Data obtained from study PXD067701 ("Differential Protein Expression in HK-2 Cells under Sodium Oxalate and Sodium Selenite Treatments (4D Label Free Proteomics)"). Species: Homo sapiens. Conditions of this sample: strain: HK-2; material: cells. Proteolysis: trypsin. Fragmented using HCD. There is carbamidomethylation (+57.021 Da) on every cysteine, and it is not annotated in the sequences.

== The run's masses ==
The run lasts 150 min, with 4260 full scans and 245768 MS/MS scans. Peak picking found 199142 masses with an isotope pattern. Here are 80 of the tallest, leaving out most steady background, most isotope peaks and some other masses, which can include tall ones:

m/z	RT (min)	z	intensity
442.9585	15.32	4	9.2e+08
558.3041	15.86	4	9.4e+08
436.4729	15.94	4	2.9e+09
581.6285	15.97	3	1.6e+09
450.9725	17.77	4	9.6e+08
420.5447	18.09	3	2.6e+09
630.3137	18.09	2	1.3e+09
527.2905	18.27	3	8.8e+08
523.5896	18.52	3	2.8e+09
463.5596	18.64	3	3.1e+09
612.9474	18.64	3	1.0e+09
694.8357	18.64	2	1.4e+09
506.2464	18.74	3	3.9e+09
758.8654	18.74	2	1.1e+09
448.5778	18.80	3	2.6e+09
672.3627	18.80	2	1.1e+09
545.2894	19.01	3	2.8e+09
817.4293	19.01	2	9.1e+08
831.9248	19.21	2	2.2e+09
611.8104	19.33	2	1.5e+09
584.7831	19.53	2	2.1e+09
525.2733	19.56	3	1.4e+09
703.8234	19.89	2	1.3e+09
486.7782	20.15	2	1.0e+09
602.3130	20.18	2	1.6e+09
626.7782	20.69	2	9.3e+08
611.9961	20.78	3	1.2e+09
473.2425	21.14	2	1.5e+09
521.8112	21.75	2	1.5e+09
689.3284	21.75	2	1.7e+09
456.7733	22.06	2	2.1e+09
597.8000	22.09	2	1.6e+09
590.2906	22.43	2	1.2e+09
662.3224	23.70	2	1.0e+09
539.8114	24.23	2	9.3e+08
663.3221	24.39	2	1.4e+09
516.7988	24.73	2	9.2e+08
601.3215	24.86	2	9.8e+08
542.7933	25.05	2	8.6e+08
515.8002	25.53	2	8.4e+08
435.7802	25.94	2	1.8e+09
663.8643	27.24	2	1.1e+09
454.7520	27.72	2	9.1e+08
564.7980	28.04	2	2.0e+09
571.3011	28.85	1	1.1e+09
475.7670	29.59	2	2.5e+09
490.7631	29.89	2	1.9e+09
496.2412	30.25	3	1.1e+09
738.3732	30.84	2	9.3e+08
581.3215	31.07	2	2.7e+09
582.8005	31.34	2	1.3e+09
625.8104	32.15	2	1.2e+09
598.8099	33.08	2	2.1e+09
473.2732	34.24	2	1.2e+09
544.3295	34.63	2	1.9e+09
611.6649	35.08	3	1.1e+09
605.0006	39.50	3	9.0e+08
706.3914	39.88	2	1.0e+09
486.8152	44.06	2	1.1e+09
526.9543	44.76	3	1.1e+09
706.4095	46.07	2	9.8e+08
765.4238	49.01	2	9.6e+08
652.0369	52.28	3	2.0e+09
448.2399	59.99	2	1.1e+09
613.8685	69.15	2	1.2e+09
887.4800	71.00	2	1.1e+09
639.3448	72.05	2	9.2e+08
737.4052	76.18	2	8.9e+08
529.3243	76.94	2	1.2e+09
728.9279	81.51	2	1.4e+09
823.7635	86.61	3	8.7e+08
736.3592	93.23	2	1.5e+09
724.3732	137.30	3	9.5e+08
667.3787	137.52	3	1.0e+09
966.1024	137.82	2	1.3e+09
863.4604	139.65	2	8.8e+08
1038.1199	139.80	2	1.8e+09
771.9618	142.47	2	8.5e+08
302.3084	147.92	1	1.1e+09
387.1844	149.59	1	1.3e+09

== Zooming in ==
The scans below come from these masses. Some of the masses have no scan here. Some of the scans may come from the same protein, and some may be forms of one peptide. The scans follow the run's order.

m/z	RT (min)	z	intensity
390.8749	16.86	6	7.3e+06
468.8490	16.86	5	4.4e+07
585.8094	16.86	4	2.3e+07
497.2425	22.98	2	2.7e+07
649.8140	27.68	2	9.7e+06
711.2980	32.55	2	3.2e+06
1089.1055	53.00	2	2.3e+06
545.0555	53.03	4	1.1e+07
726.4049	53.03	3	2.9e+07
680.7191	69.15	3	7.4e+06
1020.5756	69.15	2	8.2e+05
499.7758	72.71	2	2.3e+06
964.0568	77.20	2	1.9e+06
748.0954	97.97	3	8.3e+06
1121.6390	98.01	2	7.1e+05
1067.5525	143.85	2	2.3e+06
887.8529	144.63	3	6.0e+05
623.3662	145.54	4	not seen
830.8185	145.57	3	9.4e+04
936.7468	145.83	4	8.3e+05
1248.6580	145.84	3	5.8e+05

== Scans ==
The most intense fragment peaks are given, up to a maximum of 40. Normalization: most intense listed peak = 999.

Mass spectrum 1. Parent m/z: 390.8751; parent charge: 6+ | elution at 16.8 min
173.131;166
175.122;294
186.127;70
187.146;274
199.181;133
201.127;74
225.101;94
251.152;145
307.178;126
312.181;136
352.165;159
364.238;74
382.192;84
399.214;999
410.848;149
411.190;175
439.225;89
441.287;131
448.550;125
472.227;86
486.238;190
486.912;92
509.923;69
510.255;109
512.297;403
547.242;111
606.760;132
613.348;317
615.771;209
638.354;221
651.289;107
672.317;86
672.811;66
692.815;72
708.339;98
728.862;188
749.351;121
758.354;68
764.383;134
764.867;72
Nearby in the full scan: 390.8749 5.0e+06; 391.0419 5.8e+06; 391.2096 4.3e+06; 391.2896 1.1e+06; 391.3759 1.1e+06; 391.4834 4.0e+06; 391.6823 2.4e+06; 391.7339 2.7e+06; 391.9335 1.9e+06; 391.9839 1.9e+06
Leading candidate: LLHTDGAHERPGGDATVTISHR
Estimated confidence: highly likely, 90%
Other candidates: none
Protein: Bifunctional methylenetetrahydrofolate dehydrogenase/cyclohydrolase, mitochondrial (MTHFD2, P13995)
Explained peaks: y3 399.214 | y4 512.297 | y5 613.348 | y1 175.122 | b14^3 486.238 | b14^2 728.862 | int. TV-CO 173.131 | int. LH 251.152 | y2 312.181 | b15^2 764.383 | a2 199.181 | y5^2 307.178 | b15^3 iso1 510.255 | int. SH 225.101 | y3-NH3 382.192 | int. TV 201.127 | b3 364.238 | b15^3 509.923

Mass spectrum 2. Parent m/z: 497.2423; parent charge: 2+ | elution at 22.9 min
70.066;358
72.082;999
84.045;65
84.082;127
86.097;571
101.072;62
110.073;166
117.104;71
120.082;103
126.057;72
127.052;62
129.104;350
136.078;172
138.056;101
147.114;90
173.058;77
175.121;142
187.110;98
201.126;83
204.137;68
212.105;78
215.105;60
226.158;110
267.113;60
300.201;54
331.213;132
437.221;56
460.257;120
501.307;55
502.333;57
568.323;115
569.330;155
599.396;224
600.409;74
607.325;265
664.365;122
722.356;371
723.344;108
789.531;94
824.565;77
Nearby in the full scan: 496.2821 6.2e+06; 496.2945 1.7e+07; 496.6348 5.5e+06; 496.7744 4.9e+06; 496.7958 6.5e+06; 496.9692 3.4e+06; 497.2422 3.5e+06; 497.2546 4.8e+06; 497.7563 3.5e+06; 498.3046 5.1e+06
Leading candidate: GDVDFEGVR
Estimated confidence: almost certain, 99%
Other candidates: none
Protein: Bifunctional methylenetetrahydrofolate dehydrogenase/cyclohydrolase, mitochondrial (MTHFD2, P13995)
Explained peaks: Imm-V 72.082 | y6 722.356 | y5 607.325 | y1 175.121 | y3 331.213 | y4 460.257 | Imm-F 120.082 | b2 173.058 | Imm-E-H2O 84.045

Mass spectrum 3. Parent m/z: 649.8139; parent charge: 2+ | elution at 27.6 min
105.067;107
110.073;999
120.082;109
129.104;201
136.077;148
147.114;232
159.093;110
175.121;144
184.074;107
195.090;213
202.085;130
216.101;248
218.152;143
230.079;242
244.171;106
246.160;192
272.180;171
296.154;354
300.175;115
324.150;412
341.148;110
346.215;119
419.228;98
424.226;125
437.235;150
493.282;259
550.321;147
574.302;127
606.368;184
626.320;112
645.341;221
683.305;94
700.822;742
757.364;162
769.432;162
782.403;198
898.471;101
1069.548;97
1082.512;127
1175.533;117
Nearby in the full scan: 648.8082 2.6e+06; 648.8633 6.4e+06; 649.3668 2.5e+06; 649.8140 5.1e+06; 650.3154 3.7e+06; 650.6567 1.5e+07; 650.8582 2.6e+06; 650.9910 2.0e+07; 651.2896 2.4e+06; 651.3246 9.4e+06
Leading candidate: NDGNEYLFQAK
Estimated confidence: almost certain, 99%
Other candidates: none
Protein: Spectrin beta chain, non-erythrocytic 1 (SPTBN1, Q01082)
Explained peaks: y4 493.282 | b2 230.079 | y1 147.114 | y1-H2O 129.104 | y5 606.368 | y6 769.432 | Imm-Y 136.077 | y2 218.152 | a2 202.085 | int. YLF 424.226 | y3 346.215 | Imm-F 120.082 | y7 898.471 | y9 1069.548

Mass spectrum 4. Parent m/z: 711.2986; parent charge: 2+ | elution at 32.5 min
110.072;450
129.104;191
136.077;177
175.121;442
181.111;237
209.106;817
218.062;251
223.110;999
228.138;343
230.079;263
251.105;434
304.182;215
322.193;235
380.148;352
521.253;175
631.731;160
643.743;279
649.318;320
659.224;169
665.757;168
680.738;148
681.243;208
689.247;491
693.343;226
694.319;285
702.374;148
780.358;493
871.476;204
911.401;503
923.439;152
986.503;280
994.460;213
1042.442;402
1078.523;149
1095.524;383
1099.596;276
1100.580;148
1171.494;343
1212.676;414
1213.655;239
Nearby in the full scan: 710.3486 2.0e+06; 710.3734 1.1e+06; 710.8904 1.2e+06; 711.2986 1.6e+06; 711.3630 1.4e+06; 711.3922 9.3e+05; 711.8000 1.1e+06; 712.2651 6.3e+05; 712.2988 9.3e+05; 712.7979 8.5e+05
Leading candidate: SYEMMMQCVSR
Estimated confidence: almost certain, 99%
Other candidates: none
Protein: Mitochondrial carrier homolog 1 (MTCH1, Q9NZJ7)
Explained peaks: a2 223.110 | y7 911.401 | y6 780.358 | y1 175.121 | b2 251.105 | y8 1042.442 | b3 380.148 | y9 1171.494 | y5 649.318 | Imm-Y 136.077 | y4 521.253

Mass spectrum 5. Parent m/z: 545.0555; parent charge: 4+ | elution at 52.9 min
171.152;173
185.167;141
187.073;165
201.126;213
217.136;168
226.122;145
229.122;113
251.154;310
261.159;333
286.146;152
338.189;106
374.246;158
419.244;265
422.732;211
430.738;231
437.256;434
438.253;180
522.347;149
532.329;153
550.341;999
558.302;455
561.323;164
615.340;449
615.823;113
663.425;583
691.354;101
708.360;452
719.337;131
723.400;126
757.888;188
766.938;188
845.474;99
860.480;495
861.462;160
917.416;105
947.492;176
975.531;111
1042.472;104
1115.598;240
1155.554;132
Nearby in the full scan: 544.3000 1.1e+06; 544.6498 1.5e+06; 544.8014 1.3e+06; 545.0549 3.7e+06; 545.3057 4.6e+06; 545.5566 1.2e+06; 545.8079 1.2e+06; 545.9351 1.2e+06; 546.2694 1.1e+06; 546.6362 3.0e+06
Leading candidate: HLSVILVGENPASHSYVLNK
Estimated confidence: almost certain, 99%
Other candidates: none
Protein: Bifunctional methylenetetrahydrofolate dehydrogenase/cyclohydrolase, mitochondrial (MTHFD2, P13995)
Explained peaks: b5 550.341 | b6 663.425 | y7 860.480 | y10^2 558.302 | y13^2 708.360 | b4 437.256 | y2 261.159 | b2 251.154 | b4-H2O 419.244 | y10 1115.598 | y7^2 430.738 | int. LS 201.126 | y14^2 757.888 | y8 947.492 | int. GE 187.073 | y3 374.246 | b5-H2O 532.329 | int. VGE 286.146 | a5 522.347 | y6 723.400 | b3 338.189

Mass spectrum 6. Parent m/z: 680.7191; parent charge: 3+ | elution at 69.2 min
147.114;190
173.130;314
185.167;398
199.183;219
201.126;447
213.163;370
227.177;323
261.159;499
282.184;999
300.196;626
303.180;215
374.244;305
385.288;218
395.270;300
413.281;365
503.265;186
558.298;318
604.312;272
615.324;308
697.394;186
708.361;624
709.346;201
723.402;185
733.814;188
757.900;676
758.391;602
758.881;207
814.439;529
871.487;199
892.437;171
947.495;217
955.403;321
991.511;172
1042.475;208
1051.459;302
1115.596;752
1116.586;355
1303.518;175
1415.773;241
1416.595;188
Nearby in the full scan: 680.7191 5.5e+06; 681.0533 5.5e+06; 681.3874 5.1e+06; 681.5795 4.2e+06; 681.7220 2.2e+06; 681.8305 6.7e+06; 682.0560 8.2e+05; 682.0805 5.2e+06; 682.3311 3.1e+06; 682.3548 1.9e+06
Compared with scan 5, this peptide measures about 137.06 Da lighter. Recurring here: that scan's y2, y3, y6, y8, y10, y10^2, y13^2 and y14^2. Shifted by that mass: scan 5's b3 to 201.126 (b2 here), b4 to 300.196 (b3 here), b5 to 413.281 (b4 here).
Leading candidate: LSVILVGENPASHSYVLNK
Estimated confidence: almost certain, 99%
Other candidates: none
Protein: Bifunctional methylenetetrahydrofolate dehydrogenase/cyclohydrolase, mitochondrial (MTHFD2, P13995)
Explained peaks: b3-H2O 282.184 | y10 1115.596 | y14^2 757.900 | b3 300.196 | y13^2 708.361 | y15^2 814.439 | y2 261.159 | b2 201.126 | int. VI-CO 185.167 | int. VI 213.163 | b4 413.281 | int. IL 227.177 | y10^2 558.298 | a2 173.130 | y11^2 615.324 | y3 374.244 | b4-H2O 395.270 | int. IL-CO 199.183 | a4 385.288 | y8 947.495 | y1 147.114 | y6 723.402

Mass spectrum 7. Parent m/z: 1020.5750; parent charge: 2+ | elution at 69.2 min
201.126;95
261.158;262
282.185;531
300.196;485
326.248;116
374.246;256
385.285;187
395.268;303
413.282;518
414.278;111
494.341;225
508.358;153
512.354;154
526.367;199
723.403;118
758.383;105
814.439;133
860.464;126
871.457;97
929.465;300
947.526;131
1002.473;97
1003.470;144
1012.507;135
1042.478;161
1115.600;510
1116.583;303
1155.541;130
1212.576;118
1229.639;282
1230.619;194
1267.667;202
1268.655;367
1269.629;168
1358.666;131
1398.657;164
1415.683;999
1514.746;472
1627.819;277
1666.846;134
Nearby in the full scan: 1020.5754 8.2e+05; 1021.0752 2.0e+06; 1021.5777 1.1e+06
The same neutral mass as scan 6, in a different charge state and at about the same time. Shared peaks include scan 6's b2, b3, b4, y2, y3, y6, y10 and y15^2.
Leading candidate: LSVILVGENPASHSYVLNK
Estimated confidence: almost certain, 99%
Other candidates: none
Protein: Bifunctional methylenetetrahydrofolate dehydrogenase/cyclohydrolase, mitochondrial (MTHFD2, P13995)
Explained peaks: y13 1415.683 | b3-H2O 282.185 | b4 413.282 | y10 1115.600 | b3 300.196 | y14 1514.746 | b4-H2O 395.268 | y11 1229.639 | y15 1627.819 | y2 261.158 | y3 374.246 | b5 526.367 | a4 385.285 | y13-NH3 1398.657 | b5-H2O 508.358 | y15^2 814.439 | b18^2 947.526 | y12 1358.666 | y7 860.464 | y6 723.403 | int. VIL 326.248 | b2 201.126

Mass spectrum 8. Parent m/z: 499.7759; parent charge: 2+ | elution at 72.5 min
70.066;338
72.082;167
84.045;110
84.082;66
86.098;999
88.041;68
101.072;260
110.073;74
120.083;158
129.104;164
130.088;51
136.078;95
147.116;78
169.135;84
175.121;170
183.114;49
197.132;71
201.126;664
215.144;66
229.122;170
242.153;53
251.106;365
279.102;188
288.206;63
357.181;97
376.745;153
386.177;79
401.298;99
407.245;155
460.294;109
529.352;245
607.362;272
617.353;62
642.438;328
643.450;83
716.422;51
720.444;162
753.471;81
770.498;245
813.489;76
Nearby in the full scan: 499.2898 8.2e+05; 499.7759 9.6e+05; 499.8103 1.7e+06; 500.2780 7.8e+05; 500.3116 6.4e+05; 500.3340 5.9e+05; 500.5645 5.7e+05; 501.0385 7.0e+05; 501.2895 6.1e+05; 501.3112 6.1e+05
Leading candidate: DYLFTLAR
Estimated confidence: almost certain, 98%
Other candidates: none
Protein: Corrinoid adenosyltransferase MMAB (MMAB, Q96EY8)
Explained peaks: Imm-L/I 86.098 | a2 251.106 | y5 607.362 | b2 279.102 | y1 175.121 | y6 720.444 | Imm-F 120.083 | y4 460.294 | Imm-Y 136.078 | a1 88.041

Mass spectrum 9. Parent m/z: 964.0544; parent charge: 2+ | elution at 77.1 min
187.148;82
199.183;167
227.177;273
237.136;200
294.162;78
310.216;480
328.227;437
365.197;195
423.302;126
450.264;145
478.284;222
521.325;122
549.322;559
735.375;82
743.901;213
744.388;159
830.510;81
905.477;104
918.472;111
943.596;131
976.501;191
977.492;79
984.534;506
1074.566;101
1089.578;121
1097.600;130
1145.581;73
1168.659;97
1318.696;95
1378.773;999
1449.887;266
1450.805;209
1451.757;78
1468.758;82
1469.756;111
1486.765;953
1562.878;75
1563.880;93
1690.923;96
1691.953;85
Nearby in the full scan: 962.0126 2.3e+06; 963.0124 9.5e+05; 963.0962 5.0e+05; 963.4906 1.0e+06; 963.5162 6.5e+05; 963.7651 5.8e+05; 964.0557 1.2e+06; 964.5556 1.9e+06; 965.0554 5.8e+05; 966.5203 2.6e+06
Leading candidate: IITIPATQLAQCQLQTK
Estimated confidence: highly likely, 90%
Other candidates: none
Protein: ETS-related transcription factor Elf-2 (ELF2, Q15723)
Explained peaks: y13 1486.765 | b3-H2O 310.216 | b3 328.227 | b2 227.177 | y13^2 743.901 | y8 976.501 | a2 199.183 | b4-H2O 423.302 | y9 1089.578 | y13-NH3 1469.756 | y7 905.477 | y11 1318.696 | y13-H2O 1468.758 | y13-NH3^2 735.375

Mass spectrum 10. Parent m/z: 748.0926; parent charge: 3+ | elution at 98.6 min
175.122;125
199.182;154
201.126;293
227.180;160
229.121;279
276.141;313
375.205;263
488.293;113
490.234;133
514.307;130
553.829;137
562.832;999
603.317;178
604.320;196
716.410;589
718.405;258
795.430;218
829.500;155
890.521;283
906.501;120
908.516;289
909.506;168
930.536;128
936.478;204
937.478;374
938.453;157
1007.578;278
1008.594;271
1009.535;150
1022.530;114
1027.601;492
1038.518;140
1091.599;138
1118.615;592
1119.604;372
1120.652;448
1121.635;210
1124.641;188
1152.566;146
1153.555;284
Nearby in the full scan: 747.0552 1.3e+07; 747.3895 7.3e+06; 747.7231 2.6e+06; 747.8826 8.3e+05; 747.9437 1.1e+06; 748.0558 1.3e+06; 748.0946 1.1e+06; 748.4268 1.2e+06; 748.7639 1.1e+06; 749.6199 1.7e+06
Leading candidate: LLIQVGHEPMPPTLGTNVLGR
Estimated confidence: highly likely, 90%
Other candidates: none
Protein: Mitochondrial carrier homolog 1 (MTCH1, Q9NZJ7)
Explained peaks: y11^2 562.832 | b10 1118.615 | y7 716.410 | y10 1027.601 | b8 890.521 | precursor^2 1121.635 | y11 1124.641 | b2 227.180 | y8 829.500 | a2 199.182 | y11-H2O^2 553.829 | y10^2 514.307 | y9 930.536 | y1 175.122

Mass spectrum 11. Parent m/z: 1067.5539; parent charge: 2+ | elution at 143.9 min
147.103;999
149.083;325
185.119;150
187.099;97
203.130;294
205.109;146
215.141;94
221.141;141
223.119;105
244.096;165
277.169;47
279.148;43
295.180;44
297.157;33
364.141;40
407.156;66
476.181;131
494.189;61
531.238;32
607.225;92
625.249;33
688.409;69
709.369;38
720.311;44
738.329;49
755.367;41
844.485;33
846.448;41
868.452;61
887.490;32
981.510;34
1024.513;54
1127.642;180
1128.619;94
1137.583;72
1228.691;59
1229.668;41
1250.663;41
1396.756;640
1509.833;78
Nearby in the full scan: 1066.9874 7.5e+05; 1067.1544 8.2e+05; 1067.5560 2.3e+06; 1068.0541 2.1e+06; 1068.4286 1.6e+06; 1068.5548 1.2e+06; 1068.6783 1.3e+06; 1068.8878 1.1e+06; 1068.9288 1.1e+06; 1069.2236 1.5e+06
Leading candidate: DQYSMLPATPWGVWEIIK
Estimated confidence: almost certain, 99%
Other candidates: none
Protein: Bifunctional methylenetetrahydrofolate dehydrogenase/cyclohydrolase, mitochondrial (MTHFD2, P13995)
Explained peaks: y12 1396.756 | y9 1127.642 | b2 244.096 | b4-H2O 476.181 | b5-H2O 607.225 | y13 1509.833 | y5 688.409 | b3 407.156 | b4 494.189 | y10 1228.691 | b6-H2O 720.311 | y7 844.485

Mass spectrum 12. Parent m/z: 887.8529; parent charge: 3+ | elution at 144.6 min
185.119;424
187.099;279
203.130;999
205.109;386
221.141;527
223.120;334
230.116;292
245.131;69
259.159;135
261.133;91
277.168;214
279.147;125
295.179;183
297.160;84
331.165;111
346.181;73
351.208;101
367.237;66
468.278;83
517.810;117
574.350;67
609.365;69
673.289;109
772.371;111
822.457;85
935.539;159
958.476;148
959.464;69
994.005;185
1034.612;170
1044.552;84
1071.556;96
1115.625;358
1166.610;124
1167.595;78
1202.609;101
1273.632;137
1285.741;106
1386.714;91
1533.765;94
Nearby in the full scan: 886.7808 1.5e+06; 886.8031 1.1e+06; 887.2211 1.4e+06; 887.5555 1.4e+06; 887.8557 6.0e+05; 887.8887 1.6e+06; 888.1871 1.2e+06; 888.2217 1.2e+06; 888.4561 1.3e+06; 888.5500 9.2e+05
Leading candidate: K(carb)HTILADIVISAAGIPNLITADMIK
Estimated confidence: less likely, 35%
Other candidates: none
Protein: Bifunctional methylenetetrahydrofolate dehydrogenase/cyclohydrolase, mitochondrial (MTHFD2, P13995), if the peptide is right
Explained peaks: y10 1115.625 | b9 1034.612 | b8 935.539 | b9^2 517.810 | y6-NH3^2 331.165 | y12 1285.741 | b7 822.457 | b8^2 468.278 | b11-NH3^2 609.365 | b10^2 574.350

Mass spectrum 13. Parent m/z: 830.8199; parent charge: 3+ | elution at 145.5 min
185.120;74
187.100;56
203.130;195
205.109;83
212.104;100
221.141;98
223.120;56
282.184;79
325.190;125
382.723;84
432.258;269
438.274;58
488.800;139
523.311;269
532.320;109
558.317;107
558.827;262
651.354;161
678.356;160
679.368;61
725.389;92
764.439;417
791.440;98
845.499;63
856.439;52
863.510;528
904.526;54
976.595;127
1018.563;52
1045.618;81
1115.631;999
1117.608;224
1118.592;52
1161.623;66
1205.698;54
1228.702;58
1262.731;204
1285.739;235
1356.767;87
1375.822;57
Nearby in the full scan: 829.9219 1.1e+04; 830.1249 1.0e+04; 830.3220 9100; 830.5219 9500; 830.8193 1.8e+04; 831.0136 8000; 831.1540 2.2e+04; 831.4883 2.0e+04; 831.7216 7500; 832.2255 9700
Leading candidate: HTILADIVISAAGIPNLITADMIK
Estimated confidence: almost certain, 99%
Other candidates: none
Protein: Bifunctional methylenetetrahydrofolate dehydrogenase/cyclohydrolase, mitochondrial (MTHFD2, P13995)
Explained peaks: y10 1115.631 | b8 863.510 | b7 764.439 | b8^2 432.258 | b10-H2O^2 523.311 | b11-H2O^2 558.827 | y12 1285.739 | b13 1262.731 | b6 651.354 | y6 678.356 | b9^2 488.800 | b9 976.595 | int. IPN 325.190 | b10^2 532.320 | y10^2 558.317 | int. PN 212.104 | y7 791.440 | y13 1356.767 | b7^2 382.723 | b10-H2O 1045.618 | b8-H2O 845.499 | int. IPNL 438.274 | y11 1228.702 | b14 1375.822 | b12 1205.698 | y8 904.526 | y9 1018.563

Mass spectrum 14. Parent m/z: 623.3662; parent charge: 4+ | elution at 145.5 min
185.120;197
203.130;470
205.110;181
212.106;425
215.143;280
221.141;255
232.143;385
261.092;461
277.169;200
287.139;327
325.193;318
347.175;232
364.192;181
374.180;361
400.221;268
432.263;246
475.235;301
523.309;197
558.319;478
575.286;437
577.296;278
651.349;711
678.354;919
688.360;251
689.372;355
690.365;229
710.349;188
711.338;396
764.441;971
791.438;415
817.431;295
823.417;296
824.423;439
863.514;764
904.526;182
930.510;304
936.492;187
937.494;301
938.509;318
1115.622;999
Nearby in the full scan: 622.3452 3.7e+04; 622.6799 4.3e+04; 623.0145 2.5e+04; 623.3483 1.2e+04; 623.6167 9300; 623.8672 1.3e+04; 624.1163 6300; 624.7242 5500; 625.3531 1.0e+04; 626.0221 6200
The same neutral mass as scan 13, at another charge and at about the same time. The peaks in common include scan 13's b7, b8, b8^2, y6, y7, y8, y10 and y10^2.
Leading candidate: HTILADIVISAAGIPNLITADMIK
Estimated confidence: highly likely, 90%
Other candidates: none
Protein: Bifunctional methylenetetrahydrofolate dehydrogenase/cyclohydrolase, mitochondrial (MTHFD2, P13995)
Explained peaks: y10 1115.622 | b7 764.441 | y6 678.354 | b8 863.514 | b6 651.349 | y10^2 558.319 | y7 791.438 | int. SAAG 287.139 | y5 577.296 | b8^2 432.263 | b10-H2O^2 523.309 | y8 904.526

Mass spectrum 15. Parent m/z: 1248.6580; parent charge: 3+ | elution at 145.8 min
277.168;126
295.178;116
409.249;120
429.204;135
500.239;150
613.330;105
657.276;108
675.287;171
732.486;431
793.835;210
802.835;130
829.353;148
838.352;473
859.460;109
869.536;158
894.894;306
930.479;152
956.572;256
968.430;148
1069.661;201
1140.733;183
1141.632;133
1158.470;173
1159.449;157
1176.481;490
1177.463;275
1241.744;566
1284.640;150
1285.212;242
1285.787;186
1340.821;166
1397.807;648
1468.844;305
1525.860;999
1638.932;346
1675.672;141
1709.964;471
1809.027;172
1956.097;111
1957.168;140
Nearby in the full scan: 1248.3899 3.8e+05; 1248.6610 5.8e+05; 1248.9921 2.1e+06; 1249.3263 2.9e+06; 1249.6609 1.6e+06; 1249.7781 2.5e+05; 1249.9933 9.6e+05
Leading candidate: MDGGSGGLGSGDNAPTTEALFVALGAGVTALSHPLLYVK
Estimated confidence: highly likely, 90%
Other candidates: none
Protein: Mitochondrial carrier homolog 1 (MTCH1, Q9NZJ7)
Explained peaks: y15 1525.860 | y13 1397.807 | y11 1241.744 | b14 1176.481 | y17 1709.964 | y16 1638.932 | y14 1468.844 | y8 956.572 | y9 1069.661 | b14-H2O 1158.470 | b8 675.287 | y7 869.536 | b14-NH3 1159.449 | int. PTTEA 500.239 | b19 1675.672 | y3 409.249 | y19 1956.097 | b8-H2O 657.276

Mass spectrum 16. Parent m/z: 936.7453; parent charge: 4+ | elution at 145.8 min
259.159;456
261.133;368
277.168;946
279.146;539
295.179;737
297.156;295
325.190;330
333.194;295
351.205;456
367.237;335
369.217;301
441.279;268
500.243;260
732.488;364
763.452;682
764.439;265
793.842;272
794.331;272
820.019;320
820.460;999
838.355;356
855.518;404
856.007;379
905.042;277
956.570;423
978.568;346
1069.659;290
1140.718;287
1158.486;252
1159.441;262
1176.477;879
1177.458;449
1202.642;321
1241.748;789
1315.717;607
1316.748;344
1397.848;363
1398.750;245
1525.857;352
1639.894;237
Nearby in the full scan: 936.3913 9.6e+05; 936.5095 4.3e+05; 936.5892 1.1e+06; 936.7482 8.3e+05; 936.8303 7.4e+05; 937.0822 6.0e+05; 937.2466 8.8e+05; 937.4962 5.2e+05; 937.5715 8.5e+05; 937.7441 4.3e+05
Same neutral mass as scan 15, in a different charge state and at about the same time. Shared peaks include scan 15's b14, y8, y9 and y11.
Leading candidate: MDGGSGGLGSGDNAPTTEALFVALGAGVTALSHPLLYVK
Estimated confidence: about even, 60%
Other candidates: none
Protein: Mitochondrial carrier homolog 1 (MTCH1, Q9NZJ7), if the peptide is right
Explained peaks: b14 1176.477 | y11 1241.748 | y15^2 763.452 | y8 956.570 | y17^2 855.518 | y6 732.488 | y13 1397.848 | y19^2 978.568 | y9 1069.659 | y18^2 905.042 | b14-NH3 1159.441 | int. PTTEA 500.243 | b14-H2O 1158.486 | y34-H2O^2 1639.894

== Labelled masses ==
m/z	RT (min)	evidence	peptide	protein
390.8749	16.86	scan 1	LLHTDGAHERPGGDATVTISHR	MTHFD2
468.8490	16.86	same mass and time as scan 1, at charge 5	LLHTDGAHERPGGDATVTISHR	MTHFD2
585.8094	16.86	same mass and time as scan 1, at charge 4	LLHTDGAHERPGGDATVTISHR	MTHFD2
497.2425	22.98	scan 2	GDVDFEGVR	MTHFD2
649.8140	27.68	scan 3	NDGNEYLFQAK	SPTBN1
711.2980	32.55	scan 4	SYEMMMQCVSR	MTCH1
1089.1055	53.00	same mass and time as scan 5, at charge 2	HLSVILVGENPASHSYVLNK	MTHFD2
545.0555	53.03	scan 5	HLSVILVGENPASHSYVLNK	MTHFD2
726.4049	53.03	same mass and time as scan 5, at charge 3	HLSVILVGENPASHSYVLNK	MTHFD2
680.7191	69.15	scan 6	LSVILVGENPASHSYVLNK	MTHFD2
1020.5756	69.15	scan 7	LSVILVGENPASHSYVLNK	MTHFD2
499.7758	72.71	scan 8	DYLFTLAR	MMAB
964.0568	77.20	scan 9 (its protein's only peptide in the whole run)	IITIPATQLAQCQLQTK	ELF2 (rests on one peptide)
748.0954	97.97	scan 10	LLIQVGHEPMPPTLGTNVLGR	MTCH1
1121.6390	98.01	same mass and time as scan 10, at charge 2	LLIQVGHEPMPPTLGTNVLGR	MTCH1
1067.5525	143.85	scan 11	DQYSMLPATPWGVWEIIK	MTHFD2
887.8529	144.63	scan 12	K(carb)HTILADIVISAAGIPNLITADMIK (only a guess)	MTHFD2, if the peptide is right
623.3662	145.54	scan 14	HTILADIVISAAGIPNLITADMIK	MTHFD2
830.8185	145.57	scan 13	HTILADIVISAAGIPNLITADMIK	MTHFD2
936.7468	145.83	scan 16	MDGGSGGLGSGDNAPTTEALFVALGAGVTALSHPLLYVK (uncertain)	MTCH1, if the peptide is right
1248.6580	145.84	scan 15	MDGGSGGLGSGDNAPTTEALFVALGAGVTALSHPLLYVK	MTCH1

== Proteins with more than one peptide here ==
- Scans 1, 2, 5, 6, 7, 11, 13 and 14: 6 peptides of Bifunctional methylenetetrahydrofolate dehydrogenase/cyclohydrolase, mitochondrial (MTHFD2, P13995). These scans cover residues 69-88, 168-185, 212-233, 243-266 and 291-299 of its 350 residues. Scan 12 may belong here too.
- Scans 4, 10 and 15: 3 peptides of Mitochondrial carrier homolog 1 (MTCH1, Q9NZJ7). These scans cover residues 65-124 and 199-209 of its 389 residues. Scan 16 may belong here too.